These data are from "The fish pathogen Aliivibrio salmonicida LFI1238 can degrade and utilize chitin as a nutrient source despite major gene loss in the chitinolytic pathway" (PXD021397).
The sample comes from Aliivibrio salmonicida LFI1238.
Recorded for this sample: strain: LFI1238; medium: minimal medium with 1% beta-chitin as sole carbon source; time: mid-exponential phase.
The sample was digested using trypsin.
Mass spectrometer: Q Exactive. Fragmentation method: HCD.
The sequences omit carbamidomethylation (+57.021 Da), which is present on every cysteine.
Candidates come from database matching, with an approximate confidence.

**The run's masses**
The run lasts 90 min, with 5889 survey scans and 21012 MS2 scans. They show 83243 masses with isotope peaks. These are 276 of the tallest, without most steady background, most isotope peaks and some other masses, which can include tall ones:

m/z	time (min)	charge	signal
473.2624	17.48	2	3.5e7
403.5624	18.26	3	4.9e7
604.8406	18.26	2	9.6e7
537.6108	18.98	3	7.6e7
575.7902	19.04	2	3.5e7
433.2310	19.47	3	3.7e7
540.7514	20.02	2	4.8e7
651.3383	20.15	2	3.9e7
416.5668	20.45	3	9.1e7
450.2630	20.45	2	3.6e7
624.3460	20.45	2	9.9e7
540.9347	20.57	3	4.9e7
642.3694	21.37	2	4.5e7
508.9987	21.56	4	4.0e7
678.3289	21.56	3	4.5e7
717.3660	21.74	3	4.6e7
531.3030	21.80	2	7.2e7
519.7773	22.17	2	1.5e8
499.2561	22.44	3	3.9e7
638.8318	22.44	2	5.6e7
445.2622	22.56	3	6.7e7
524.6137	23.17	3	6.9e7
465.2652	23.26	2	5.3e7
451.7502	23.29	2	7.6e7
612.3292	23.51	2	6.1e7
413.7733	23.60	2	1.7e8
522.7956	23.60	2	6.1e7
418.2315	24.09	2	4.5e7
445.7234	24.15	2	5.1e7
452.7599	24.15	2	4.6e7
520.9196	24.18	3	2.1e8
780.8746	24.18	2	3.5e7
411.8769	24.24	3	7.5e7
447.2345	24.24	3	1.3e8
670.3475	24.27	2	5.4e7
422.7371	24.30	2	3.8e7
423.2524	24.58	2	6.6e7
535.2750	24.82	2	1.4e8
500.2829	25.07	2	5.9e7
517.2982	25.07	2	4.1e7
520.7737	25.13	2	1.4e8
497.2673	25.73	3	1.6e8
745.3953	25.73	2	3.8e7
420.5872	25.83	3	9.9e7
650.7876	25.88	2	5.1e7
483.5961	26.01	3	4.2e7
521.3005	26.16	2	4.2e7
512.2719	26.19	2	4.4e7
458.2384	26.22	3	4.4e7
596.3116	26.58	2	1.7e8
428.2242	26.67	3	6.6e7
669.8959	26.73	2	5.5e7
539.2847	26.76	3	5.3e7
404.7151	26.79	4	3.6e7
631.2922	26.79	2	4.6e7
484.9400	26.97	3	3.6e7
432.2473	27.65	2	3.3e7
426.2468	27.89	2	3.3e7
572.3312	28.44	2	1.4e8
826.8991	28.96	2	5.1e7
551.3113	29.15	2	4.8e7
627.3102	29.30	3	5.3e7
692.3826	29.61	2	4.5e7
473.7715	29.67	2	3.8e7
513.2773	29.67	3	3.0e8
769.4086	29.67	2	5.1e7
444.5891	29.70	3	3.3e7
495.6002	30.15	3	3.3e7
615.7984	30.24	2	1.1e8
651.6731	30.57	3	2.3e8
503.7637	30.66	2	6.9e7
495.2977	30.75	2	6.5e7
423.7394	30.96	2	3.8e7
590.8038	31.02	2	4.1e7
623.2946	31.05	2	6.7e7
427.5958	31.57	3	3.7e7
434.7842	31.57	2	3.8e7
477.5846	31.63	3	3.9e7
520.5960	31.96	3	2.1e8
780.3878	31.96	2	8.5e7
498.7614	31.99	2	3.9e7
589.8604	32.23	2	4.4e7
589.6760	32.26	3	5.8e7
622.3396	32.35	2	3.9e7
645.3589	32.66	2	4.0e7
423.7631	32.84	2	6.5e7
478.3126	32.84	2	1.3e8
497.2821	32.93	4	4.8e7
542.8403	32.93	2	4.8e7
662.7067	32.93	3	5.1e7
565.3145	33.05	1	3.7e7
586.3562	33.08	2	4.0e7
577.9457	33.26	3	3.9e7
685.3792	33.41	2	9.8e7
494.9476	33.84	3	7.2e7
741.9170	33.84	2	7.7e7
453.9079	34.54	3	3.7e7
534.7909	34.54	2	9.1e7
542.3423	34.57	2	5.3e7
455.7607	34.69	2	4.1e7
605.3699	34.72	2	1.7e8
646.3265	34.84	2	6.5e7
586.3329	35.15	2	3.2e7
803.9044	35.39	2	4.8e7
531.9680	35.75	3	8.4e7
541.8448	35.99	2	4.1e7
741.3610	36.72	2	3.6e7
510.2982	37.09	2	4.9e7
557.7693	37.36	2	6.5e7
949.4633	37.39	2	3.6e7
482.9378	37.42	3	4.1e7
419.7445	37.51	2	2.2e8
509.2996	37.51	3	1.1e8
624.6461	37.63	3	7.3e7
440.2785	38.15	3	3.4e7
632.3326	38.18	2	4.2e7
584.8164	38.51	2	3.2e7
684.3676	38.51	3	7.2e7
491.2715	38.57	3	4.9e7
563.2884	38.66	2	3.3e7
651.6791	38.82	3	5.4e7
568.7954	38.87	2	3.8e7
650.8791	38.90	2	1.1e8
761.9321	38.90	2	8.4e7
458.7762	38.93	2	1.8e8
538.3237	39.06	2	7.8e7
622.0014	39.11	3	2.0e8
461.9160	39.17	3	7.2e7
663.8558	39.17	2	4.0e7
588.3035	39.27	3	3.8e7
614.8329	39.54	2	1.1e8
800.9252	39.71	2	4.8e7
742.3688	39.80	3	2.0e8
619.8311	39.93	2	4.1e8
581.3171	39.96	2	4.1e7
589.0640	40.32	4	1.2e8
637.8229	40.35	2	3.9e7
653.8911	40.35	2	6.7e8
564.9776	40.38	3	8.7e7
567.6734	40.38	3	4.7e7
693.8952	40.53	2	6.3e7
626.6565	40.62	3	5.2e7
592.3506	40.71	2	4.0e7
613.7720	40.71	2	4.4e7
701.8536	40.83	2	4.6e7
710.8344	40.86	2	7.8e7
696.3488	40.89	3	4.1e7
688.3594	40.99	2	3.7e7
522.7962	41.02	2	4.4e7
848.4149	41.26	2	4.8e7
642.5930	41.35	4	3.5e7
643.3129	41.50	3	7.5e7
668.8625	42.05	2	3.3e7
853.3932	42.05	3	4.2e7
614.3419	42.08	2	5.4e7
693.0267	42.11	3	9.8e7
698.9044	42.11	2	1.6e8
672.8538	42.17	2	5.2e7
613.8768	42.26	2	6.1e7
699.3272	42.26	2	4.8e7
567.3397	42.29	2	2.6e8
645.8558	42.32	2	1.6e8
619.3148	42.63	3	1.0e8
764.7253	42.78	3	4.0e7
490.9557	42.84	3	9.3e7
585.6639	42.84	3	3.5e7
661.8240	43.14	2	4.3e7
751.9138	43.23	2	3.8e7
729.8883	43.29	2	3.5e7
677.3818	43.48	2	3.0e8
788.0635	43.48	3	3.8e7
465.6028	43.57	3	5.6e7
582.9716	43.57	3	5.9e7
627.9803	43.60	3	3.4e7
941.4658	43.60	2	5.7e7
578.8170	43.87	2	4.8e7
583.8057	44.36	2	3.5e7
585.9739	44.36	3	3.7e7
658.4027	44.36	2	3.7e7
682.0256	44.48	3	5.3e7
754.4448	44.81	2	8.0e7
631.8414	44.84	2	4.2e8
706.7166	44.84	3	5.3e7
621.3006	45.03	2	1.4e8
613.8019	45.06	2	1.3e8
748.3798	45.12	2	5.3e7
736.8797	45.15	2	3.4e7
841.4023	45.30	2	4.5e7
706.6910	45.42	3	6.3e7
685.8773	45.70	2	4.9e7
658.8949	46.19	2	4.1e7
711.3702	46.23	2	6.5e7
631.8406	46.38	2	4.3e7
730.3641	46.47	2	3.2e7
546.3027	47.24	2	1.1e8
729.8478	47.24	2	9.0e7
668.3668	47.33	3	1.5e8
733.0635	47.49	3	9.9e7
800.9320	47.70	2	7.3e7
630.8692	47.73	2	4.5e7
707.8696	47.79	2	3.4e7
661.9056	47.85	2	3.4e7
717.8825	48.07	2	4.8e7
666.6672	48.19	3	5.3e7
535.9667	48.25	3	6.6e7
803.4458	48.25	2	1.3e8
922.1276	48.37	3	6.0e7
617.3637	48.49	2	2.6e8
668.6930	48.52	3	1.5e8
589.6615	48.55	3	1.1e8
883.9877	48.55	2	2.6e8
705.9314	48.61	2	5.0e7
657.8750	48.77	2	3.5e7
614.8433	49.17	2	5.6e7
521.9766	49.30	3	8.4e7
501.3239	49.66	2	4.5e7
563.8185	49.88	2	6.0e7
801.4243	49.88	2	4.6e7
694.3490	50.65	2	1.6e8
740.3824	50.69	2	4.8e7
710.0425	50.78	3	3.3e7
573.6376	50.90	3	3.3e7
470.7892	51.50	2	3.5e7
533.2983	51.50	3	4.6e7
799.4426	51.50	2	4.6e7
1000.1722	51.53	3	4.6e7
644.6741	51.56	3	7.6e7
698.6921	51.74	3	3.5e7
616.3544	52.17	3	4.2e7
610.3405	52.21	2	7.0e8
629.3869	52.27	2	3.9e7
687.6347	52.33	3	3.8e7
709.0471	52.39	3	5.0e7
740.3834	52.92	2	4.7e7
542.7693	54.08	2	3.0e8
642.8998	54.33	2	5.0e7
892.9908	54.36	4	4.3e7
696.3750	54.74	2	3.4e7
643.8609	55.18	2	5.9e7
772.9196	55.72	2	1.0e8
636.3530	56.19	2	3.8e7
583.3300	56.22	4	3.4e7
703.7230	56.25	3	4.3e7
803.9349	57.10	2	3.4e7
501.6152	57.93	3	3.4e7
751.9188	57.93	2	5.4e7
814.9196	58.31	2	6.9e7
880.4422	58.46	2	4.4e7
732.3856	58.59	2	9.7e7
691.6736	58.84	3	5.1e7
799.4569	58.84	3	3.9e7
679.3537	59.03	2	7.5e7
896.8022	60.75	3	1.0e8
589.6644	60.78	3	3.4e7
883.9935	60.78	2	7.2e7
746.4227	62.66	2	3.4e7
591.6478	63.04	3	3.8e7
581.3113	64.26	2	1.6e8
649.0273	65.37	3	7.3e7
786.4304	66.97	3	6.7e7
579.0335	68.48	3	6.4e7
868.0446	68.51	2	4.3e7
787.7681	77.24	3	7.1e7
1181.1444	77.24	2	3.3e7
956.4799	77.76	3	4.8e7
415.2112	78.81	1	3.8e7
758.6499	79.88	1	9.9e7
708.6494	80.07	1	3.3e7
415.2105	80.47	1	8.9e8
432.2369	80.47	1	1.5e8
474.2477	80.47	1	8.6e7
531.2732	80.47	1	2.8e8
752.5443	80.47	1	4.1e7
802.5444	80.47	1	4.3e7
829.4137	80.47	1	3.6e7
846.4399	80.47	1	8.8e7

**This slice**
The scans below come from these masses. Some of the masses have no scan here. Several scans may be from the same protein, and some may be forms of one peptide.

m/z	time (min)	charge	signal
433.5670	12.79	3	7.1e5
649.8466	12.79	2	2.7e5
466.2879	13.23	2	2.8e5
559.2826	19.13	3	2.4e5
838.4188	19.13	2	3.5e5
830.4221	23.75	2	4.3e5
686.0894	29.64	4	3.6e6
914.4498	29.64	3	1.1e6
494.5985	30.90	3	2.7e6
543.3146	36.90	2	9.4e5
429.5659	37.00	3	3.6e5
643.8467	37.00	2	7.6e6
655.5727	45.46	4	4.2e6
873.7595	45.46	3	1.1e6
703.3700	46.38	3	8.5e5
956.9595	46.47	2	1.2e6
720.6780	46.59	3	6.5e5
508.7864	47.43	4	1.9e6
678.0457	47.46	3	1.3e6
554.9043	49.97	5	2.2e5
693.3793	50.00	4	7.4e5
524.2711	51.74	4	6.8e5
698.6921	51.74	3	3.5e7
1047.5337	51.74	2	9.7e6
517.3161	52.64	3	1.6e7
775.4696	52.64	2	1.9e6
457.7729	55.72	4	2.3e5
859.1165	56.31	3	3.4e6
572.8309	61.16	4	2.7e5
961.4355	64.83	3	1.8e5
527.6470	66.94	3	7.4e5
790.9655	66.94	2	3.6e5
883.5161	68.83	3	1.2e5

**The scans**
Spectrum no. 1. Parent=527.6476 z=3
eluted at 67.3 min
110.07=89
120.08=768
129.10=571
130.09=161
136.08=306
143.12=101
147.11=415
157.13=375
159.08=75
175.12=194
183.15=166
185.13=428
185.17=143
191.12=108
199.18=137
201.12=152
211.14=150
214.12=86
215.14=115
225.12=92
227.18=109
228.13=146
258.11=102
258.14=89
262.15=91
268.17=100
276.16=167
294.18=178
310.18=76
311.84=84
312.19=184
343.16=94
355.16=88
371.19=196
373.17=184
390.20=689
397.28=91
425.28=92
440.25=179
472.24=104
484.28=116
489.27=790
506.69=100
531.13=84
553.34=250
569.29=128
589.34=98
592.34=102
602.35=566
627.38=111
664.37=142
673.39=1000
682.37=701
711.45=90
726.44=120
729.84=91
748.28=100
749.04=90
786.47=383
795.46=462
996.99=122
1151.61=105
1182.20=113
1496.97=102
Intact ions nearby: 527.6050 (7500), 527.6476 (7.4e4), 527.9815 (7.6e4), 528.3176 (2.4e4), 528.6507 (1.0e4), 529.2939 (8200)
Interpretation: LPTIQELIALVNEK
Probability correct: 99%
Fragment ions:
673.39 → y6
489.27 → y4
682.37 → b6
390.20 → y3
129.10 → y1-H2O
602.35 → y5
795.46 → b7
185.13 → IA internal
147.11 → y1
786.47 → y7
157.13 → IA-CO internal
553.34 → b5
371.19 → IQE internal
312.19 → b3
373.17 → y3-NH3
440.25 → PTIQ internal
294.18 → b3-H2O
276.16 → y2
183.15 → a2
130.09 → y1-NH3
211.14 → b2
664.37 → b6-H2O
199.18 → LI-CO internal
569.29 → PTIQE internal
484.28 → IQEL internal
215.14 → TI internal
227.18 → LI internal
472.24 → y4-NH3
258.11 → QE internal
343.16 → VNE internal
425.28 → b4
397.28 → a4
258.14 → y2-H2O
214.12 → VN internal

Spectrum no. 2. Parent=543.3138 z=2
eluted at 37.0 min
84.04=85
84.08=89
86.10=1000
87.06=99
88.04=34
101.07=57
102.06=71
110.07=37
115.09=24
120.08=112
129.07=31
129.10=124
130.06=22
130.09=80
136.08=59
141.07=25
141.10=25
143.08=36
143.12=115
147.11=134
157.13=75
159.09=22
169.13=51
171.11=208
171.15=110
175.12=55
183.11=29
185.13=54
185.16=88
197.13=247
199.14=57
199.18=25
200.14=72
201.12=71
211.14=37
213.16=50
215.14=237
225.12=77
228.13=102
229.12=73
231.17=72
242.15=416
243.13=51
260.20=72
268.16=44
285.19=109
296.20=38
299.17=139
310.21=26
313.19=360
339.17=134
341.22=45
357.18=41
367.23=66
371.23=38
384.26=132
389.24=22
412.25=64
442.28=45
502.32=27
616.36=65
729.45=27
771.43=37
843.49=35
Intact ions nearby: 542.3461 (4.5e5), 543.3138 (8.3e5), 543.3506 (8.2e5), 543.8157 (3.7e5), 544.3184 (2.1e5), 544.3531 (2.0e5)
Interpretation: ELNLNIEIK
Probability correct: 99%
Fragment ions:
86.10 → imm. L/I
215.14 → a2
147.11 → y1
339.17 → b3-H2O
129.10 → y1-H2O
87.06 → imm. N
84.08 → imm. K-NH3
84.04 → imm. E-H2O
130.09 → y1-NH3
225.12 → b2-H2O
260.20 → y2
102.06 → a1
616.36 → y5
243.13 → b2
341.22 → LNL internal
357.18 → b3
371.23 → y3-H2O
843.49 → y7
729.45 → y6
502.32 → y4
389.24 → y3

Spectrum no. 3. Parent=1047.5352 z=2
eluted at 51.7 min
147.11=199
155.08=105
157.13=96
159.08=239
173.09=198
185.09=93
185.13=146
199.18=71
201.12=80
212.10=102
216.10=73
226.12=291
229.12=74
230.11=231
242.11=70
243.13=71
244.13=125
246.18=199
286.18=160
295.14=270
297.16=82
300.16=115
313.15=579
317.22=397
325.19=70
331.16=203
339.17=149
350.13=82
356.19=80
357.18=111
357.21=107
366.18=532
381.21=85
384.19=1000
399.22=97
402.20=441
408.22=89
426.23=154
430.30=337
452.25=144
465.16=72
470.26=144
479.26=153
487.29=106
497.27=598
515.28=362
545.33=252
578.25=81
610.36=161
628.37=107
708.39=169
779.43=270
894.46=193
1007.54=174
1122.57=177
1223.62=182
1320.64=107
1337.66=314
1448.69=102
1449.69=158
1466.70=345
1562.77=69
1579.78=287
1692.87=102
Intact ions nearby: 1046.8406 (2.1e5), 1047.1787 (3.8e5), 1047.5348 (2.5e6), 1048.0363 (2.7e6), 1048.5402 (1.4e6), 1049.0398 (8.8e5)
Interpretation: SAATALLENTDLDAYDIAVK
Probability correct: 99%
Fragment ions:
384.19 → b5-H2O
497.27 → b6-H2O
313.15 → b4-H2O
402.20 → b5
317.22 → y3
515.28 → b6
1466.70 → y13
430.30 → y4
1337.66 → y12
226.12 → AAT-H2O internal
1579.78 → y14
779.43 → y7
545.33 → y5
159.08 → b2
230.11 → b3
331.16 → b4
246.18 → y2
147.11 → y1
173.09 → AT internal
894.46 → y8
1223.62 → y11
1122.57 → y10
1007.54 → y9
708.39 → y6
610.36 → b7-H2O
286.18 → TAL internal
1449.69 → y13-NH3
339.17 → LEN-H2O internal
185.13 → AL internal
470.26 → LLEN internal
244.13 → AAT internal
300.16 → LDA internal
357.18 → LEN internal
1320.64 → y12-NH3
357.21 → ATAL internal
628.37 → b7
487.29 → a6
155.08 → AT-H2O internal
1448.69 → y13-H2O
212.10 → b3-H2O
1692.87 → y15
399.22 → DIAV internal
157.13 → AL-CO internal
350.13 → DAY internal
201.12 → DL-CO internal
229.12 → DL internal
216.10 → NT internal
465.16 → DAYD internal
243.13 → LE internal
1562.77 → y14-NH3

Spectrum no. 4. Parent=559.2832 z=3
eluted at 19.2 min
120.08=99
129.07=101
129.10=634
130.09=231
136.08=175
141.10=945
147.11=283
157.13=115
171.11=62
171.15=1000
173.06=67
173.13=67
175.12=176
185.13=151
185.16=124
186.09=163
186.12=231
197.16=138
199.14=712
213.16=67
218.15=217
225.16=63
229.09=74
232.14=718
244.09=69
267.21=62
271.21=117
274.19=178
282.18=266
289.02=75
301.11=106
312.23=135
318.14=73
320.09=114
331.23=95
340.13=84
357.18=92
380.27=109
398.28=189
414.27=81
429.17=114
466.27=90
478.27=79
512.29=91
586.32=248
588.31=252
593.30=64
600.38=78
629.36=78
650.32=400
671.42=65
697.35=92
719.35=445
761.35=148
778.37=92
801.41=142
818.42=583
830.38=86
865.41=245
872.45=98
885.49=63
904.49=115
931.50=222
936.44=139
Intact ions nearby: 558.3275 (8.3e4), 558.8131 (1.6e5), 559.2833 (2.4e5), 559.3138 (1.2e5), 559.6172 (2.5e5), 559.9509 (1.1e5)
Interpretation: VVIAGDGQASQGDM[+15.9949]IAK
Probability correct: 99%
Fragment ions:
171.15 → a2
199.14 → b2
129.10 → y1-H2O
650.32 → y6
147.11 → y1
586.32 → y6-CH4SO
865.41 → y8
130.09 → y1-NH3
218.15 → y2
761.35 → y7-NH3
801.41 → y8-CH4SO
936.44 → y9
312.23 → b3
320.09 → GDM[+15.9949] internal
301.11 → DGQ internal
872.45 → y9-CH4SO
331.23 → y3
778.37 → y7
357.18 → IAGD internal
414.27 → y4-CH4SO
478.27 → y4
244.09 → AGD internal
593.30 → y5

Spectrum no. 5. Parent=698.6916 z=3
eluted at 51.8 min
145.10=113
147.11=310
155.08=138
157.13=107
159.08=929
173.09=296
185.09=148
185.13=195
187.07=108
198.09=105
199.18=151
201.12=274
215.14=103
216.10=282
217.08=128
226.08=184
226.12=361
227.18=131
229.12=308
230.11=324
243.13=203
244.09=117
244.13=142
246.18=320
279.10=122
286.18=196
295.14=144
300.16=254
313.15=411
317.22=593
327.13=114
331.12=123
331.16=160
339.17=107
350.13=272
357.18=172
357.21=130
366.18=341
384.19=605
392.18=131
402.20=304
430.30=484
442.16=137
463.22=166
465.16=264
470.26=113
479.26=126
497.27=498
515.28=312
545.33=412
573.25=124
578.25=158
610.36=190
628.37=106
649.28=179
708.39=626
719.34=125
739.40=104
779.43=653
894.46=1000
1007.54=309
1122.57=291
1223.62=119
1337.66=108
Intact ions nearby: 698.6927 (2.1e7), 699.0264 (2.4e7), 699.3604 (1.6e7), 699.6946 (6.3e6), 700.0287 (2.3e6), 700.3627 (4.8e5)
The same neutral mass as scan 3, at another charge and at about the same time. The peaks in common include that scan's y5, y6, y7, y8, y9, y10, y11 and y12.
Interpretation: SAATALLENTDLDAYDIAVK
Probability correct: 99%
Fragment ions:
894.46 → y8
159.08 → b2
779.43 → y7
708.39 → y6
384.19 → b5-H2O
317.22 → y3
497.27 → b6-H2O
430.30 → y4
545.33 → y5
313.15 → b4-H2O
226.12 → AAT-H2O internal
230.11 → b3
246.18 → y2
515.28 → b6
147.11 → y1
1007.54 → y9
229.12 → DL internal
402.20 → b5
173.09 → AT internal
1122.57 → y10
216.10 → NT internal
201.12 → DL-CO internal
350.13 → DAY internal
465.16 → DAYD internal
300.16 → LDA internal
243.13 → LE internal
286.18 → TAL internal
185.13 → AL internal
610.36 → b7-H2O
226.08 → EN-H2O internal
357.18 → LEN internal
463.22 → LDAY internal
331.16 → b4
199.18 → LL-CO internal
244.13 → AAT internal
155.08 → AT-H2O internal
227.18 → LL internal
392.18 → YDI internal
357.21 → ATAL internal
217.08 → TD internal
331.12 → NTD internal
279.10 → YD internal
1223.62 → y11
244.09 → EN internal
145.10 → AT-CO internal
470.26 → LLEN internal
187.07 → DA internal
1337.66 → y12
157.13 → AL-CO internal
339.17 → LEN-H2O internal
628.37 → b7
198.09 → NT-H2O internal
739.40 → b8-H2O
215.14 → LE-CO internal

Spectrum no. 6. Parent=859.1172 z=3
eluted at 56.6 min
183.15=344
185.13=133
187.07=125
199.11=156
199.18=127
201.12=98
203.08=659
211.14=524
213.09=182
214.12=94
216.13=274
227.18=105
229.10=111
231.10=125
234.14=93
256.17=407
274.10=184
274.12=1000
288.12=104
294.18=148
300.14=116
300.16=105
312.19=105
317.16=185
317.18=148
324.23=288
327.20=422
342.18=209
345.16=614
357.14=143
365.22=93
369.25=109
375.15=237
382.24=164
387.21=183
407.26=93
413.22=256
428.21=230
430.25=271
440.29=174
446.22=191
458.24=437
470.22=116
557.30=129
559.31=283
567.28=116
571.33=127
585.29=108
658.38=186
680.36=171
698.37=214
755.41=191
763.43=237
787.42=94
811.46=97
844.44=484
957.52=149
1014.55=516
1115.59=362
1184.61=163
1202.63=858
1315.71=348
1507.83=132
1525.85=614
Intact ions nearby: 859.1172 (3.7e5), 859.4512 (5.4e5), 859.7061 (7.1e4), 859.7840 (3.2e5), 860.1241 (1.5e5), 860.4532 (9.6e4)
Interpretation: no peptide assigned

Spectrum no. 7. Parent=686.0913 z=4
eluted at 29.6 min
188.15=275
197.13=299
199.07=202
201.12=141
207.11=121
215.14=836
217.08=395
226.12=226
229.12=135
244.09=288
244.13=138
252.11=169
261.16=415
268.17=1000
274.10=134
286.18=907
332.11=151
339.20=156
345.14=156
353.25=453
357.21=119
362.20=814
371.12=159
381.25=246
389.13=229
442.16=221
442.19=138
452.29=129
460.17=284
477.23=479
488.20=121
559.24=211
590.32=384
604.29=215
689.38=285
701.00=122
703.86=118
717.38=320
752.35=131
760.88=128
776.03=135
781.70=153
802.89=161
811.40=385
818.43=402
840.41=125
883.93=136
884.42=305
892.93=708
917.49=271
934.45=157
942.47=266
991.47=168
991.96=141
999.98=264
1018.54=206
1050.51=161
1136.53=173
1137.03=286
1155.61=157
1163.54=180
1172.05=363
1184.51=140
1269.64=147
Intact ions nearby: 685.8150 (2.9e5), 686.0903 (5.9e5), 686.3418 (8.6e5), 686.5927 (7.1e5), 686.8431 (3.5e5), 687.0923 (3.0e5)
Interpretation: ALTIAGDTDVYTNHNHTVEVLDTNK
Probability correct: 99%
Fragment ions:
268.17 → b3-H2O
286.18 → b3
215.14 → LT internal
362.20 → y3
892.93 → y15++
477.23 → y4
261.16 → y2
818.43 → y7
217.08 → DT internal
811.40 → y14++
590.32 → y5
1172.05 → y21++
884.42 → y15-NH3++
197.13 → LT-H2O internal
244.09 → AGD internal
1137.03 → y20++ 13C
689.38 → y6
917.49 → y8
942.47 → y16++
999.98 → y17++
381.25 → b4-H2O
389.13 → GDTD internal
1018.54 → y9
199.07 → DT-H2O internal
1163.54 → y21-NH3++
1136.53 → y20++
252.11 → NH internal
991.47 → y17-NH3++
802.89 → y14-NH3++
1050.51 → y18++
1155.61 → y10
345.14 → AGDT internal
781.70 → y21+++
332.11 → DTD internal
1269.64 → y11
201.12 → TV internal
244.13 → y2-NH3
883.93 → y15-H2O++
229.12 → VE internal
274.10 → GDT internal
452.29 → b5-H2O
760.88 → y13++
840.41 → b9-H2O
703.86 → y12++

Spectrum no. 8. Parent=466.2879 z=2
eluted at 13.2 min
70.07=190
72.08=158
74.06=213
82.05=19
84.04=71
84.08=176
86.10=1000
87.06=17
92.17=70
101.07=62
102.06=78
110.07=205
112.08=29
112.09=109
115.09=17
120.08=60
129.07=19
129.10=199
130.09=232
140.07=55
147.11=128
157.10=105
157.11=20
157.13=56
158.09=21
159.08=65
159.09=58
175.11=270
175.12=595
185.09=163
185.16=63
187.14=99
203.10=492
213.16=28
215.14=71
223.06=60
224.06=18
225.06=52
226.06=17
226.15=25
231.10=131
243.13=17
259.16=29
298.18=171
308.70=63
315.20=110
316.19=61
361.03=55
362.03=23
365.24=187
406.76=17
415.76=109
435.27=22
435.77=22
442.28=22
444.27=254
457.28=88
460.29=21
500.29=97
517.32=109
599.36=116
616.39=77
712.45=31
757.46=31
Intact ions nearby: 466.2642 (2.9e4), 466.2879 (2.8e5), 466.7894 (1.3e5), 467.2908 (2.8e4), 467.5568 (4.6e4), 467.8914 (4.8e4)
Interpretation: TTIVSVRR
Probability correct: 99%
Fragment ions:
86.10 → imm. L/I
175.12 → y1
203.10 → b2
175.11 → a2
74.06 → a1
365.24 → y6++
298.18 → b3-H2O
185.09 → b2-H2O
72.08 → imm. V
599.36 → y5-NH3
517.32 → y4
112.09 → imm. R-NH3
415.76 → y7++
187.14 → TI-CO internal
500.29 → y4-NH3
457.28 → prec-H2O++
616.39 → y5
215.14 → TI internal
308.70 → y5++
185.16 → IV-CO internal
316.19 → b3
757.46 → b7
712.45 → y6-NH3
259.16 → y4++
213.16 → IV internal
442.28 → VSVR internal
158.09 → y1-NH3
157.11 → y1-H2O
406.76 → y7-H2O++

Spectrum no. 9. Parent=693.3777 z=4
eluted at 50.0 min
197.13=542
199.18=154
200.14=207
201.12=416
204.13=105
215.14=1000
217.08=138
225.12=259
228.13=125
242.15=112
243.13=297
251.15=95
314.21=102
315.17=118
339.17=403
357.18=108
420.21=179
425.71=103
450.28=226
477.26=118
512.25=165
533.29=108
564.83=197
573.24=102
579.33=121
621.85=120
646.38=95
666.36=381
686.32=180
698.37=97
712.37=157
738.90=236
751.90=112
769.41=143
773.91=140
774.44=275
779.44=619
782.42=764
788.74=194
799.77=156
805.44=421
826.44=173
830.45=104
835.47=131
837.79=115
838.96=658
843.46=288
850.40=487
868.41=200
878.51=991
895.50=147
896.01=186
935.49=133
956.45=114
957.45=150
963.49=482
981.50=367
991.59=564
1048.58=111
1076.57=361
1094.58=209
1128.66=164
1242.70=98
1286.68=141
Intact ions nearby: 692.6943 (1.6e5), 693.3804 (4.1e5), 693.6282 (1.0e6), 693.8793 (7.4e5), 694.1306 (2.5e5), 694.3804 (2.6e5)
Interpretation: ELNPERELIISSFNHLVLSEFKR
Probability correct: 99%
Fragment ions:
215.14 → a2
878.51 → y7
782.42 → y13++
838.96 → y14++
779.44 → y6
991.59 → y8
850.40 → b7-H2O
963.49 → b8-H2O
805.44 → y20+++
201.12 → IS internal
339.17 → b3-H2O
666.36 → y5
981.50 → b8
1076.57 → b9-H2O
243.13 → b2
843.46 → y21+++
225.12 → b2-H2O
738.90 → y12++
450.28 → y3
1094.58 → b9
200.14 → LN-CO internal
868.41 → b7
564.83 → y9++
896.01 → y15++ 13C
512.25 → PERE internal
1128.66 → y9
895.50 → y15++
773.91 → y13-NH3++
217.08 → SE internal
228.13 → LN internal
579.33 → y4
621.85 → y10++
357.18 → b3
830.45 → y14-NH3++
425.71 → b7-H2O++
314.21 → IIS internal
1242.70 → y10
251.15 → HL internal

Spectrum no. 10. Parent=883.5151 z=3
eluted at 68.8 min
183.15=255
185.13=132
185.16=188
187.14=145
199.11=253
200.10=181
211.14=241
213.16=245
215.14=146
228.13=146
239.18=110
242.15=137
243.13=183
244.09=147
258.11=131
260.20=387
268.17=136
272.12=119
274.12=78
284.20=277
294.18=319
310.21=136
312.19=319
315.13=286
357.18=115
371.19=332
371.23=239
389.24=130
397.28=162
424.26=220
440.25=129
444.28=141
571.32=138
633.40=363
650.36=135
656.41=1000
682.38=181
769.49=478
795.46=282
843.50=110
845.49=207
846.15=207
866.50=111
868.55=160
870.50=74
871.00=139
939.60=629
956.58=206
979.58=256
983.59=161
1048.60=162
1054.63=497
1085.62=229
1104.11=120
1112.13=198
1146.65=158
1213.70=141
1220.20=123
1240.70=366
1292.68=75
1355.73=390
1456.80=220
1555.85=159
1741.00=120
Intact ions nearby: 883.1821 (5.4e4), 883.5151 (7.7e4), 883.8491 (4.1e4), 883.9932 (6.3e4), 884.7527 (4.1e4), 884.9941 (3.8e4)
Interpretation: LPTIQELIALVNEKELNLNIEIK selected as M+1
Probability correct: 99%
Fragment ions:
260.20 → y2
371.19 → IQE internal
294.18 → b3-H2O
312.19 → b3
795.46 → b7
284.20 → a3
979.58 → b9
183.15 → a2
211.14 → b2
371.23 → y3-H2O
1085.62 → y9
1456.80 → y12
845.49 → y22+++
956.58 → y8
1112.13 → y19++
682.38 → b6
397.28 → IALV internal
983.59 → y17++
871.00 → y15++ 13C
389.24 → y3
440.25 → PTIQ internal
357.18 → ELN internal
843.50 → y7
870.50 → y15++

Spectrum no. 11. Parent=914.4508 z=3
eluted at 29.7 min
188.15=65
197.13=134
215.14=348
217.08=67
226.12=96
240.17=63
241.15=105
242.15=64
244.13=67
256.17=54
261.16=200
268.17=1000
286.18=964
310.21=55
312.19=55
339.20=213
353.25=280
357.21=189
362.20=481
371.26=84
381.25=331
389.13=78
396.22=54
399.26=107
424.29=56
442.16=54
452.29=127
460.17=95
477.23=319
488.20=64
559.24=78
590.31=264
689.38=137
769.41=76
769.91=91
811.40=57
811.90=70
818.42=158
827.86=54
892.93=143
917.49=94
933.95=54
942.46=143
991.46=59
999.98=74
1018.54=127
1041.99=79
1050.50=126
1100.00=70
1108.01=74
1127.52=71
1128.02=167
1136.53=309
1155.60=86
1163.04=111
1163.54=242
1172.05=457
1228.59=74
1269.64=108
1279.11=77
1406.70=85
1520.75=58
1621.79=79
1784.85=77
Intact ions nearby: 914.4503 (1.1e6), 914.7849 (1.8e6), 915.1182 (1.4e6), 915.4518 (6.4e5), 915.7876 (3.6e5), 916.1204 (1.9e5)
Same neutral mass as scan 7, in a different charge state and at about the same time. The peaks in common include scan 7's y11, y14++, y15++, y16++, y17++, y18++, y20++ and y21++.
Interpretation: ALTIAGDTDVYTNHNHTVEVLDTNK
Probability correct: 99%
Fragment ions:
268.17 → b3-H2O
286.18 → b3
362.20 → y3
1172.05 → y21++
215.14 → LT internal
381.25 → b4-H2O
477.23 → y4
1136.53 → y20++
590.31 → y5
1163.54 → y21-NH3++
261.16 → y2
1128.02 → y20-NH3++
818.42 → y7
942.46 → y16++
892.93 → y15++
689.38 → y6
197.13 → LT-H2O internal
452.29 → b5-H2O
1018.54 → y9
1050.50 → y18++
1163.04 → y21-H2O++
1269.64 → y11
399.26 → b4
917.49 → y8
1155.60 → y10
1406.70 → y12
371.26 → a4
1621.79 → y14
1041.99 → y18-NH3++
389.13 → GDTD internal
1784.85 → y15
1279.11 → y23++
1228.59 → y22++
999.98 → y17++
1108.01 → y19++
1127.52 → y20-H2O++
811.90 → y14++ 13C
217.08 → DT internal
244.13 → y2-NH3
242.15 → IAG internal
991.46 → y17-NH3++
1520.75 → y13
811.40 → y14++
933.95 → y16-NH3++

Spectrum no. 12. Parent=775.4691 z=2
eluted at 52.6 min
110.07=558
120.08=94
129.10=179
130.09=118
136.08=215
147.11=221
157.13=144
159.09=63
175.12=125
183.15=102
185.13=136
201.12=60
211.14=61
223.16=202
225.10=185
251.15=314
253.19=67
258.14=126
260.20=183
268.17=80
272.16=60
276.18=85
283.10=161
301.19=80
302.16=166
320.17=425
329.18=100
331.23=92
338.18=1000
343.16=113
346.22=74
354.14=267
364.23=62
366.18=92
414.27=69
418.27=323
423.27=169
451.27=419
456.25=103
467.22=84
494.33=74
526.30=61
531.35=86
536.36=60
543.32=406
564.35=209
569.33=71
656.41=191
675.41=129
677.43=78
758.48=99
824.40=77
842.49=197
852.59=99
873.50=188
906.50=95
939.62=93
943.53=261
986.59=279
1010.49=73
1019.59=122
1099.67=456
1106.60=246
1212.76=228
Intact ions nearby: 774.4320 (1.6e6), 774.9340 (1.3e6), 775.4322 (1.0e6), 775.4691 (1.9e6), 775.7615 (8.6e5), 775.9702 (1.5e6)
Interpretation: LSHLLIDNLISALK
Probability correct: 99%
Fragment ions:
338.18 → b3
110.07 → imm. H
1099.67 → y10
320.17 → b3-H2O
451.27 → b4
418.27 → y4
251.15 → HL internal
986.59 → y9
1212.76 → y11
147.11 → y1
564.35 → b5
223.16 → HL-CO internal
873.50 → y8
225.10 → SH internal
260.20 → y2
129.10 → y1-H2O
423.27 → a4
675.41 → y12++
1019.59 → b9
130.09 → y1-NH3
343.16 → IDN internal
456.25 → LIDN internal
758.48 → y7
906.50 → b8
331.23 → y3
531.35 → y5
677.43 → b6
364.23 → HLL internal
201.12 → b2
536.36 → a5
Likely also present: LASGLYTWLPTGLR, 2+, precursor 774.43. Ions: y1 175.12, b2 185.13, b3 272.16, b4 329.18, y5 543.32, y6 656.41, y7 842.49, y8 943.53, y9 1106.60

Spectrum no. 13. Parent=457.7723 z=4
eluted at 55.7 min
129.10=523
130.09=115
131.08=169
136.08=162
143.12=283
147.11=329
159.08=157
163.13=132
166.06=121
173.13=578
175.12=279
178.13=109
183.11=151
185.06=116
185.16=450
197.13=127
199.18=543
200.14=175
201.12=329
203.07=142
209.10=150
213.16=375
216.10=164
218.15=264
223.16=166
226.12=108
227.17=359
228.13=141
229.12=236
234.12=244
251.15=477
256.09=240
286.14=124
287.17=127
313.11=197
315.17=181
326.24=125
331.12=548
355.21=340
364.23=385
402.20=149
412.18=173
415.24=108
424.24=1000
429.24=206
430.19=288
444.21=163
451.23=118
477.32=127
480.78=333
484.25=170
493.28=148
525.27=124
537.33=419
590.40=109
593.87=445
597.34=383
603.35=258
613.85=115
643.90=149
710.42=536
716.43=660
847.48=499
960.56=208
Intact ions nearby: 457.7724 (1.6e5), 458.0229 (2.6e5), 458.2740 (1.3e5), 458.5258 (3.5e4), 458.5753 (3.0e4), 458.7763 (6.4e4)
Interpretation: IDSAGVVLLLHLIEHAK
Probability correct: 99%
Fragment ions:
424.24 → y7++
331.12 → DSAG internal
710.42 → y6
129.10 → y1-H2O
847.48 → y7
593.87 → y10++
537.33 → y9++
364.23 → LLH internal
597.34 → y5
355.21 → y3
480.78 → y8++
147.11 → y1
201.12 → a2
218.15 → y2
229.12 → b2
960.56 → y8
315.17 → SAGV internal
200.14 → y2-H2O
484.25 → y4
216.10 → SAG internal
444.21 → b5
493.28 → HLIE internal
228.13 → AGV internal
477.32 → LLLH internal
326.24 → VLL internal
525.27 → b6-H2O
451.23 → IEHA internal
130.09 → y1-NH3
415.24 → y7-H2O++

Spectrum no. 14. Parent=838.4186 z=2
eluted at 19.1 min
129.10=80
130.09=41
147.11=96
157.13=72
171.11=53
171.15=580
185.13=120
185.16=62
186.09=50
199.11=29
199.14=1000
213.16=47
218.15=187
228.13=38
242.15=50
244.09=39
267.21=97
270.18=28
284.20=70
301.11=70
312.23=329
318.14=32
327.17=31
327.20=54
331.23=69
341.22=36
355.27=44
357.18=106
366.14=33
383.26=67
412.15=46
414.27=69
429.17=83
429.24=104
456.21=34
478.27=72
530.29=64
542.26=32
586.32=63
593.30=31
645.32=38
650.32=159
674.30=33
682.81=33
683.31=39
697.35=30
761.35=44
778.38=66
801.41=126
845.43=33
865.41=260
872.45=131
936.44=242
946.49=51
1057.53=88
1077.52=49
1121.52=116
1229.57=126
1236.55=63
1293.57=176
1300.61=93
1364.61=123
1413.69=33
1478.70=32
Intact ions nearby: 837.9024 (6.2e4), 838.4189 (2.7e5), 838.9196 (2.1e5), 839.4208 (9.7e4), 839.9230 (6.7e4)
The same neutral mass as scan 4, in a different charge state and at about the same time. The peaks in common include that scan's y2, y3, y4, y5, y6, y7, y8 and y9.
Interpretation: VVIAGDGQASQGDM[+15.9949]IAK
Probability correct: 99%
Fragment ions:
199.14 → b2
171.15 → a2
312.23 → b3
865.41 → y8
936.44 → y9
218.15 → y2
1293.57 → y13
650.32 → y6
872.45 → y9-CH4SO
1229.57 → y13-CH4SO
801.41 → y8-CH4SO
1364.61 → y14
185.13 → IA internal
1121.52 → y11
357.18 → IAGD internal
147.11 → y1
1300.61 → y14-CH4SO
1057.53 → y11-CH4SO
129.10 → y1-H2O
478.27 → y4
157.13 → IA-CO internal
284.20 → VIA internal
301.11 → DGQ internal
414.27 → y4-CH4SO
331.23 → y3
383.26 → b4
778.38 → y7
586.32 → y6-CH4SO
1236.55 → y12
185.16 → VI-CO internal
186.09 → GQ internal
242.15 → IAG internal
213.16 → VI internal
761.35 → y7-NH3
355.27 → a4
130.09 → y1-NH3
244.09 → AGD internal
683.31 → y14++ 13C
341.22 → VIAG internal
1413.69 → y15-CH4SO
682.81 → y14++
674.30 → y14-NH3++
593.30 → y5

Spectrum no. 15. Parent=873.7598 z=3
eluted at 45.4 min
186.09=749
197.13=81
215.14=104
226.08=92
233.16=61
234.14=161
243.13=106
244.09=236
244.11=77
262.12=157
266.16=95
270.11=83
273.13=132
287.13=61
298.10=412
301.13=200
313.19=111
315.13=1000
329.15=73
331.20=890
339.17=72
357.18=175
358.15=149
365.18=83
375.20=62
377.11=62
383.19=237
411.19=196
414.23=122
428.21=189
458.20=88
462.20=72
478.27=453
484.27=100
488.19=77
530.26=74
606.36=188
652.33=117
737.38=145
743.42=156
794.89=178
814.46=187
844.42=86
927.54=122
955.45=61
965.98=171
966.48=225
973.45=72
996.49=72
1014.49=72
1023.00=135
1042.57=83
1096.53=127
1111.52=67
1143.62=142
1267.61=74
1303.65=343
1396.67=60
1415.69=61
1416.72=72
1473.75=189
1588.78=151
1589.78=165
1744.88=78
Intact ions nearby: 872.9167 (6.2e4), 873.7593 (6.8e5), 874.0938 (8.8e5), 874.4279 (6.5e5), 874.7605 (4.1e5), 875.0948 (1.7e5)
Interpretation: ANELFNWGVDGICTDIAHKFPSK
Probability correct: 99%
Fragment ions:
315.13 → b3
331.20 → y3
186.09 → b2
478.27 → y4
298.10 → b3-NH3
1303.65 → y11
244.09 → NE internal
966.48 → y17++ 13C
301.13 → NW internal
411.19 → b4-NH3
1473.75 → y13
428.21 → b4
606.36 → y5
814.46 → y7
794.89 → y14++
357.18 → NEL internal
965.98 → y17++
1589.78 → y14 13C
234.14 → y2
262.12 → FN internal
743.42 → y6
1588.78 → y14
358.15 → NWG internal
737.38 → y13++
1143.62 → y10
1023.00 → y18++
273.13 → NW-CO internal
1096.53 → y19++
927.54 → y8
652.33 → y11++
313.19 → y3-H2O
243.13 → EL internal
215.14 → EL-CO internal
484.27 → AHKF internal
266.16 → HK internal
226.08 → NE-H2O internal
458.20 → WGVD internal
844.42 → y15++
1042.57 → y9
1744.88 → y16
244.11 → WG internal
329.15 → GVDG internal
1416.72 → y12
339.17 → NEL-H2O internal
1014.49 → y18-NH3++
375.20 → LFN internal
377.11 → CTD internal
287.13 → a3

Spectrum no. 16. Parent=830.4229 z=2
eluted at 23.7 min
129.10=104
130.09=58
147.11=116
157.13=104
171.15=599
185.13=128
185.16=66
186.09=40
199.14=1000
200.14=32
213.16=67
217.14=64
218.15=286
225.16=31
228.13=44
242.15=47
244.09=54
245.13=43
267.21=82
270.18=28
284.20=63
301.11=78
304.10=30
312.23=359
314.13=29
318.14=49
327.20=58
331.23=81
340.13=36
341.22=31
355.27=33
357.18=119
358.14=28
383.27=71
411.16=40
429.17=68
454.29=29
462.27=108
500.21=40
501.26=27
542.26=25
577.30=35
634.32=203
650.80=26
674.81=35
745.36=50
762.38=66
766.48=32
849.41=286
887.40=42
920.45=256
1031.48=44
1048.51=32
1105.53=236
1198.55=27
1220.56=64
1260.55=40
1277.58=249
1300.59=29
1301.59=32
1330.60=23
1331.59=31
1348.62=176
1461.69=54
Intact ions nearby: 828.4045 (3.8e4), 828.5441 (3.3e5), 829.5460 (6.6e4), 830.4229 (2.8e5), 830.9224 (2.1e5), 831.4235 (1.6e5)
Relative to scan 14, this peptide measures about 15.99 Da lighter. Recurring here: that scan's b2, b3, b4, y1, y2 and y3. Moved by the same mass: scan 14's y4 to 462.27, y5 to 577.30, y6 to 634.32, y7 to 762.38, y8 to 849.41.
Interpretation: VVIAGDGQASQGDMIAK
Probability correct: 99%
Fragment ions:
199.14 → b2
171.15 → a2
312.23 → b3
849.41 → y8
218.15 → y2
920.45 → y9
1277.58 → y13
1105.53 → y11
634.32 → y6
1348.62 → y14
185.13 → IA internal
357.18 → IAGD internal
147.11 → y1
462.27 → y4
129.10 → y1-H2O
157.13 → IA-CO internal
331.23 → y3
301.11 → DGQ internal
383.27 → b4
213.16 → VI internal
185.16 → VI-CO internal
762.38 → y7
1220.56 → y12
217.14 → MI-CO internal
284.20 → VIA internal
130.09 → y1-NH3
244.09 → AGD internal
1461.69 → y15
745.36 → y7-NH3
242.15 → IAG internal
1031.48 → y10-NH3
245.13 → MI internal
186.09 → GQ internal
1260.55 → y13-NH3
674.81 → y14++
577.30 → y5
355.27 → a4
1048.51 → y10
200.14 → y2-H2O
341.22 → VIAG internal
1331.59 → y14-NH3
304.10 → GDM internal
358.14 → GDGQ internal
1330.60 → y14-H2O

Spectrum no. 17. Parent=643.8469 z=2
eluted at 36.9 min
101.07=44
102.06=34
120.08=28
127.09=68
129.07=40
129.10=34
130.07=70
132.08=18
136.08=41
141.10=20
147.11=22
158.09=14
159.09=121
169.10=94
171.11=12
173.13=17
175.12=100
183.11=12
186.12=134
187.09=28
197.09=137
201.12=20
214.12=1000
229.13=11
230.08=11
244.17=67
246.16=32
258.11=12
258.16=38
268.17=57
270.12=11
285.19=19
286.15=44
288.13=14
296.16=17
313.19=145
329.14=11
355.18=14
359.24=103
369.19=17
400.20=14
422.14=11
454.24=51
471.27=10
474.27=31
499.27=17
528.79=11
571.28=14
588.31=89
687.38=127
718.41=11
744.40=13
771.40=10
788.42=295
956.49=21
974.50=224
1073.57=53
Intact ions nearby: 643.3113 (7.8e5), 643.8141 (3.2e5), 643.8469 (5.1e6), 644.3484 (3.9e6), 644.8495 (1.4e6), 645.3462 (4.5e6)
Interpretation: VNVWTVNDLAR
Probability correct: 99%
Fragment ions:
214.12 → b2
788.42 → y7
974.50 → y8
313.19 → b3
197.09 → b2-NH3
186.12 → a2
687.38 → y6
159.09 → imm. W
359.24 → y3
175.12 → y1
588.31 → y5
1073.57 → y9
286.15 → VW internal
258.16 → VW-CO internal
246.16 → y2
474.27 → y4
956.49 → y8-H2O
201.12 → TV internal
285.19 → a3
499.27 → b4
173.13 → TV-CO internal
296.16 → b3-NH3
571.28 → y5-NH3
158.09 → y1-NH3
400.20 → NVW internal
288.13 → WT internal
183.11 → TV-H2O internal
329.14 → VND internal
230.08 → ND internal
229.13 → y2-NH3
270.12 → WT-H2O internal
471.27 → a4
771.40 → y7-NH3

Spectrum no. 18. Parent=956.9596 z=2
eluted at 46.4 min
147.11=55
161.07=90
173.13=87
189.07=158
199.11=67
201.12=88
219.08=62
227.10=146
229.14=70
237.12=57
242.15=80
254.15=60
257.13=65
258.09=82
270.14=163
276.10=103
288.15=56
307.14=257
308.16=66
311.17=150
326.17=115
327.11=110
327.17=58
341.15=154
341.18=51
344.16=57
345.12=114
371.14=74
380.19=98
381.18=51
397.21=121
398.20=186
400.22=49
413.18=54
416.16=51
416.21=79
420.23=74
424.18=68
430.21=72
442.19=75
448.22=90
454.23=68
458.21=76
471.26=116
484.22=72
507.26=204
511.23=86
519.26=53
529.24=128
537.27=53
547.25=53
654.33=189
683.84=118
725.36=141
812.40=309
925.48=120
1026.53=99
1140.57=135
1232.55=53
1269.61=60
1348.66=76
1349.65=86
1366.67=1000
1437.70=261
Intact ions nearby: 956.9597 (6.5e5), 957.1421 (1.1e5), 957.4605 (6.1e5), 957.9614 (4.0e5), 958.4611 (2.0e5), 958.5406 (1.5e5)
Interpretation: GMSSLAPENTLSAFSLCK
Probability correct: 99%
Fragment ions:
1366.67 → y12
812.40 → y7
1437.70 → y13
307.14 → y2
507.26 → y4
654.33 → y5
270.14 → SSL-H2O internal
189.07 → b2
341.15 → PEN internal
227.10 → PE internal
725.36 → y6
1140.57 → y10
529.24 → b6-H2O
925.48 → y8
683.84 → y12++
345.12 → b4-H2O
276.10 → b3
1026.53 → y9
161.07 → a2
201.12 → SL internal
173.13 → SL-CO internal
1349.65 → y12-H2O 13C
258.09 → b3-H2O
416.21 → NTLS internal
1348.66 → y12-H2O
458.21 → b5-H2O
420.23 → y3
199.11 → PE-CO internal
219.08 → MS internal
1269.61 → y11
288.15 → SSL internal
147.11 → y1
547.25 → b6
519.26 → a6

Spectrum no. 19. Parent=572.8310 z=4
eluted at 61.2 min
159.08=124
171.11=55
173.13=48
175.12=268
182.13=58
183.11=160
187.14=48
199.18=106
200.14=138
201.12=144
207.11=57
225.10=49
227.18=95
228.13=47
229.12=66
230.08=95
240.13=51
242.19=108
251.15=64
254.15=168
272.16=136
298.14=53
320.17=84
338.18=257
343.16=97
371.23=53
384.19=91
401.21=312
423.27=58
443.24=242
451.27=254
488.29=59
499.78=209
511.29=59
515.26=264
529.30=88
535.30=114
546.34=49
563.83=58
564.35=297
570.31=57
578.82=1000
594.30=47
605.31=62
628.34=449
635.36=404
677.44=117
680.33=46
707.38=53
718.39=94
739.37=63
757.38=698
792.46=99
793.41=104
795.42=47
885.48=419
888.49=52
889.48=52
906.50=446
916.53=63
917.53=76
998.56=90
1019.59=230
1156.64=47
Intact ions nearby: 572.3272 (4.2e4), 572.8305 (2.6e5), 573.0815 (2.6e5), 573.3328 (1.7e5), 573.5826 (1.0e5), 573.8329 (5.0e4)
Compared with scan 12, this peptide measures about 738.37 Da heavier. Shared peaks include that scan's b2, b3, b4, b5, b6, b8 and b9. Shifted by that mass: scan 12's y1 to 885.48 (y7 here), y2 to 998.56 (y8 here), y4 to 1156.64 (y10 here).
Interpretation: LSHLLIDNLISALKELNPER
Probability correct: 99%
Fragment ions:
578.82 → y10++
757.38 → y6
628.34 → y5
906.50 → b8
885.48 → y7
635.36 → y11++
401.21 → y3
564.35 → b5
175.12 → y1
515.26 → y4
338.18 → b3
451.27 → b4
443.24 → y7++
1019.59 → b9
499.78 → y8++
254.15 → ISA-H2O internal
183.11 → b2-H2O
201.12 → b2
200.14 → NL-CO internal
272.16 → ISA internal
159.08 → SA internal
677.44 → b6
535.30 → y9++
242.19 → LK internal
199.18 → LL-CO internal
792.46 → b7
343.16 → IDN internal
227.18 → LL internal
230.08 → DN internal
384.19 → y3-NH3
998.56 → y8
320.17 → b3-H2O
229.12 → ID internal
251.15 → HL internal
739.37 → y6-H2O
423.27 → a4
570.31 → y10-NH3++
371.23 → LKE internal
888.49 → b8-H2O
889.48 → b8-NH3
225.10 → SH internal
546.34 → b5-H2O
173.13 → a2
228.13 → NL internal
1156.64 → y10

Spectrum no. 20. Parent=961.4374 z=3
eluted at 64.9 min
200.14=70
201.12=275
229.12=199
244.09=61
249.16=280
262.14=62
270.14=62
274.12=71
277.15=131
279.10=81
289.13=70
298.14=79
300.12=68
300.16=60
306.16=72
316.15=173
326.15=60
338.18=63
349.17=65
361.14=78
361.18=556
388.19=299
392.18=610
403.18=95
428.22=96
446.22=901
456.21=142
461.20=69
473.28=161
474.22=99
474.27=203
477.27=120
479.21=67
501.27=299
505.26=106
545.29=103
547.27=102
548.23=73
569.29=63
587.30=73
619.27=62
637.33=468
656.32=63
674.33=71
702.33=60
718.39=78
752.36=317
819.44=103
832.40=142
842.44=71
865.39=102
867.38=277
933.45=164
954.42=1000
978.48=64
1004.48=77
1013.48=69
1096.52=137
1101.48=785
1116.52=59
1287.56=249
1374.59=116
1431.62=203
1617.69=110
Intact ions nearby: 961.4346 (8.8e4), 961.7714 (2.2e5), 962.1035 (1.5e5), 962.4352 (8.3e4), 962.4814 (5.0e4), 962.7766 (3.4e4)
Interpretation: LYDISSADLSSIDAGSWFSDDYIGER
Probability correct: 99%
Fragment ions:
954.42 → y8
1101.48 → y9
392.18 → b3
361.18 → y3
637.33 → y5
752.36 → y6
249.16 → a2
867.38 → y7
201.12 → IS internal
1287.56 → y10
1431.62 → y12
474.27 → y4
229.12 → DI internal
316.15 → DIS internal
277.15 → b2
477.27 → a4
1374.59 → y11
1617.69 → y14
505.26 → b4
865.39 → b8
403.18 → DISS internal
279.10 → YD internal
298.14 → DIS-H2O internal
361.14 → SSAD internal
274.12 → SW internal
479.21 → YDIS internal
978.48 → b9
244.09 → DAG internal
300.16 → ADL internal

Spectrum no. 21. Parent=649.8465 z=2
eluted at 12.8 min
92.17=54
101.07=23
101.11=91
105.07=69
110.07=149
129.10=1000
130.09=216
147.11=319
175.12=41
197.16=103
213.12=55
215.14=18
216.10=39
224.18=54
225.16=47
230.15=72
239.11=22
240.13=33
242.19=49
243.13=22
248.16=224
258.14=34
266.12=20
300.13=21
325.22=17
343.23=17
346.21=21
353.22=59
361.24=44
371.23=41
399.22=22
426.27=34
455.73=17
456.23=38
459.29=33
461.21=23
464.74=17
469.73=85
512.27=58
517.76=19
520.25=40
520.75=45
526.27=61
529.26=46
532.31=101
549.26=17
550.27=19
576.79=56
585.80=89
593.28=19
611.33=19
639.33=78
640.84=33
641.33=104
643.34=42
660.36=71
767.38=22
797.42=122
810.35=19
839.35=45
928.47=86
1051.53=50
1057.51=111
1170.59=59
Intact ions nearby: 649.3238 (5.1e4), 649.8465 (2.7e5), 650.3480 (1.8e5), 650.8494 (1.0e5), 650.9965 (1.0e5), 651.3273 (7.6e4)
Interpretation: KLEMHQGNLTK
Probability correct: 99%
Fragment ions:
129.10 → y1-H2O
147.11 → y1
248.16 → y2
130.09 → y1-NH3
110.07 → imm. H
797.42 → y7
1057.51 → y9
641.33 → prec-NH3++
532.31 → y5
101.11 → a1
585.80 → y10++
928.47 → y8
469.73 → b8++
639.33 → b5
230.15 → y2-H2O
660.36 → y6
526.27 → b9++
353.22 → b3-H2O
1170.59 → y10
576.79 → b10++
224.18 → b2-H2O
1051.53 → b9
242.19 → b2
225.16 → b2-NH3
529.26 → y9++
520.75 → y9-H2O++ 13C
361.24 → y3
643.34 → y6-NH3
371.23 → b3
520.25 → y9-H2O++
258.14 → y5-NH3++
640.84 → prec-H2O++
101.07 → imm. Q
461.21 → b8-NH3++
767.38 → b6
399.22 → y7++
243.13 → LE internal
300.13 → QGN internal
266.12 → HQ internal
611.33 → a5
517.76 → b9-NH3++
215.14 → LT internal
343.23 → a3
455.73 → y8-H2O++
464.74 → y8++

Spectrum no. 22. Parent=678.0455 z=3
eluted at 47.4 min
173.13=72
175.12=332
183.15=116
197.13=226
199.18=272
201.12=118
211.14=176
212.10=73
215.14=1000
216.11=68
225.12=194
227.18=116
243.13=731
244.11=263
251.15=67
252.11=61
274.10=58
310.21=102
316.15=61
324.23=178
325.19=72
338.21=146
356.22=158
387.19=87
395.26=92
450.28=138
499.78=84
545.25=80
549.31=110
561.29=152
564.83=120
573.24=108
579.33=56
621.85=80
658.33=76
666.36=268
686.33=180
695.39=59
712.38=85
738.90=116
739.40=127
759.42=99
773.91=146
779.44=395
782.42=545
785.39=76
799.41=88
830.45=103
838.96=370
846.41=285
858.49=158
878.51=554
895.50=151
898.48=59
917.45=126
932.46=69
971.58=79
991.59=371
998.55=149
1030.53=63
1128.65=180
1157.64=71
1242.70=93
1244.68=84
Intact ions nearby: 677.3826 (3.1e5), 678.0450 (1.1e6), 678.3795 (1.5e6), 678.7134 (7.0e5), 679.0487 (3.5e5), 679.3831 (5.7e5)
Against scan 9, the neutral mass is about 738.37 Da lighter. Recurring here: scan 9's y9, y9++, y10, y10++, y12++, y13++, y14++ and y15++. Shifted by that mass: scan 9's b9 to 356.22 (b3 here).
Interpretation: ELIISSFNHLVLSEFKR
Probability correct: 99%
Fragment ions:
215.14 → a2
243.13 → b2
878.51 → y7
782.42 → y13++
779.44 → y6
991.59 → y8
838.96 → y14++
175.12 → y1
199.18 → LI-CO internal
666.36 → y5
225.12 → b2-H2O
1128.65 → y9
356.22 → b3
895.50 → y15++
773.91 → y13-NH3++
338.21 → b3-H2O
450.28 → y3
739.40 → y12++ 13C
564.83 → y9++
201.12 → IS internal
738.90 → y12++
227.18 → LI internal
830.45 → y14-NH3++
1242.70 → y10
621.85 → y10++
173.13 → IS-CO internal
251.15 → HL internal
252.11 → NH internal
695.39 → y11++
579.33 → y4

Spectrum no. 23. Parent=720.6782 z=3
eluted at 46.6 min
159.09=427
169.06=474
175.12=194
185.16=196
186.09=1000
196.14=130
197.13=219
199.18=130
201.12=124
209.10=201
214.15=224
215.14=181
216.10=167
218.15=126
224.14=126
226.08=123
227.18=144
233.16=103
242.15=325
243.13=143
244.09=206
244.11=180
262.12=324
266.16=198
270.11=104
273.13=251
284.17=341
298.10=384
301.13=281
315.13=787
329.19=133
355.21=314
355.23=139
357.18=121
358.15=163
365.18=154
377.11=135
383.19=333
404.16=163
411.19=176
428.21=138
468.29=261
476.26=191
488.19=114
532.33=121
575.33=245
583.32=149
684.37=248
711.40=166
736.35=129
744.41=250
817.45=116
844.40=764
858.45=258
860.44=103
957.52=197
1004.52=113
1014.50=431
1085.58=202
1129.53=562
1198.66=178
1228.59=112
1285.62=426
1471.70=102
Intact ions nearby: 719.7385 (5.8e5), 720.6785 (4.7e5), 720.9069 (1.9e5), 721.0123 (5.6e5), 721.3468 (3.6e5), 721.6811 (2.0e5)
Against scan 15, this peptide measures about 459.24 Da lighter. Shared peaks include scan 15's b2, b3 and b4. Moved by the same mass: that scan's y6 to 284.17 (y2 here), y7 to 355.21 (y3 here), y8 to 468.29 (y4 here), y9 to 583.32 (y5 here), y10 to 684.37 (y6 here).
Interpretation: ANELFNWGVDGICTDIAHK
Probability correct: 99%
Fragment ions:
186.09 → b2
315.13 → b3
844.40 → y7
1129.53 → y10
169.06 → b2-NH3
1014.50 → y9
159.09 → imm. W
1285.62 → y12
298.10 → b3-NH3
284.17 → y2
262.12 → FN internal
355.21 → y3
301.13 → NW internal
468.29 → y4
273.13 → NW-CO internal
684.37 → y6
244.09 → NE internal
209.10 → AH internal
266.16 → y2-H2O
215.14 → EL-CO internal
244.11 → WG internal
411.19 → b4-NH3
216.10 → NE-CO internal
358.15 → NWG internal
583.32 → y5
243.13 → EL internal
428.21 → b4
377.11 → CTD internal
736.35 → y13++
226.08 → NE-H2O internal
357.18 → NEL internal
1228.59 → y11
1471.70 → y13
Likely also present: QLIQVNPDILMR, 2+, precursor 720.41. Ions: y1 175.12, b2 242.15, b3 355.23, y4 532.33, y6 744.41, y7 858.45, y8 957.52, y9 1085.58, y10 1198.66

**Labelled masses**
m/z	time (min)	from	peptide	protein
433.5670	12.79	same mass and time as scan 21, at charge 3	KLEMHQGNLTK	hslV
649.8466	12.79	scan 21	KLEMHQGNLTK	hslV
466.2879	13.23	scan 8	TTIVSVRR	hslV
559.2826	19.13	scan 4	VVIAGDGQASQGDM[+15.9949]IAK	hslV
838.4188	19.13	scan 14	VVIAGDGQASQGDM[+15.9949]IAK	hslV
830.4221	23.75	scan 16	VVIAGDGQASQGDMIAK	hslV
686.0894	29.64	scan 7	ALTIAGDTDVYTNHNHTVEVLDTNK	hslV
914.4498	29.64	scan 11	ALTIAGDTDVYTNHNHTVEVLDTNK	hslV
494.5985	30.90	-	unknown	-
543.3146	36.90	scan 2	ELNLNIEIK	Glycerophosphoryl diester phosphodiesterase (B6EQW1)
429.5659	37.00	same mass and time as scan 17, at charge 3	VNVWTVNDLAR	Glycerophosphoryl diester phosphodiesterase (B6EQW1)
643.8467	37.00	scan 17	VNVWTVNDLAR	Glycerophosphoryl diester phosphodiesterase (B6EQW1)
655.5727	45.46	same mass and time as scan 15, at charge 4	ANELFNWGVDGICTDIAHKFPSK	Glycerophosphoryl diester phosphodiesterase (B6EQW1)
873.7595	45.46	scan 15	ANELFNWGVDGICTDIAHKFPSK	Glycerophosphoryl diester phosphodiesterase (B6EQW1)
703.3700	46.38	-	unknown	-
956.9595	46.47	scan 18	GMSSLAPENTLSAFSLCK	Glycerophosphoryl diester phosphodiesterase (B6EQW1)
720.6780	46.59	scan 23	ANELFNWGVDGICTDIAHK	Glycerophosphoryl diester phosphodiesterase (B6EQW1)
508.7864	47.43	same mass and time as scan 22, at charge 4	ELIISSFNHLVLSEFKR	Glycerophosphoryl diester phosphodiesterase (B6EQW1)
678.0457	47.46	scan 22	ELIISSFNHLVLSEFKR	Glycerophosphoryl diester phosphodiesterase (B6EQW1)
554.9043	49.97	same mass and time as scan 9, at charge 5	ELNPERELIISSFNHLVLSEFKR	Glycerophosphoryl diester phosphodiesterase (B6EQW1)
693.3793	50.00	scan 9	ELNPERELIISSFNHLVLSEFKR	Glycerophosphoryl diester phosphodiesterase (B6EQW1)
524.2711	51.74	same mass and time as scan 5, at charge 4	SAATALLENTDLDAYDIAVK	hslV
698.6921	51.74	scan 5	SAATALLENTDLDAYDIAVK	hslV
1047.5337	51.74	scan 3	SAATALLENTDLDAYDIAVK	hslV
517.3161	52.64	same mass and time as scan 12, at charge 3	LSHLLIDNLISALK	Glycerophosphoryl diester phosphodiesterase (B6EQW1)
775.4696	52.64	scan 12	LSHLLIDNLISALK	Glycerophosphoryl diester phosphodiesterase (B6EQW1)
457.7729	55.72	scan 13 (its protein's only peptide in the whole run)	IDSAGVVLLLHLIEHAK	STAS domain-containing protein (B6EMB3) (rests on one peptide)
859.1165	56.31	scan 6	unknown	-
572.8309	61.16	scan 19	LSHLLIDNLISALKELNPER	Glycerophosphoryl diester phosphodiesterase (B6EQW1)
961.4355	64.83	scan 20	LYDISSADLSSIDAGSWFSDDYIGER	Glycerophosphoryl diester phosphodiesterase (B6EQW1)
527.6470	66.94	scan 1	LPTIQELIALVNEK	Glycerophosphoryl diester phosphodiesterase (B6EQW1)
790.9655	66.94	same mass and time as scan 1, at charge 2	LPTIQELIALVNEK	Glycerophosphoryl diester phosphodiesterase (B6EQW1)
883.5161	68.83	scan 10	LPTIQELIALVNEKELNLNIEIK selected as M+1	Glycerophosphoryl diester phosphodiesterase (B6EQW1)

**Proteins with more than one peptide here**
- Scans 1, 2, 9, 10, 12, 15, 17, 18, 19, 20, 22 and 23: 12 peptides of Glycerophosphoryl diester phosphodiesterase (VSAL_II0337, B6EQW1). These scans cover residues 9-26, 63-111, 119-155 and 209-242 of its 245 residues.
- Scans 3, 4, 5, 7, 8, 11, 14, 16 and 21: 5 peptides of ATP-dependent protease subunit HslV (hslV, B6EMM0). These scans cover residues 2-9, 13-29, 64-74 and 132-176 of its 176 residues.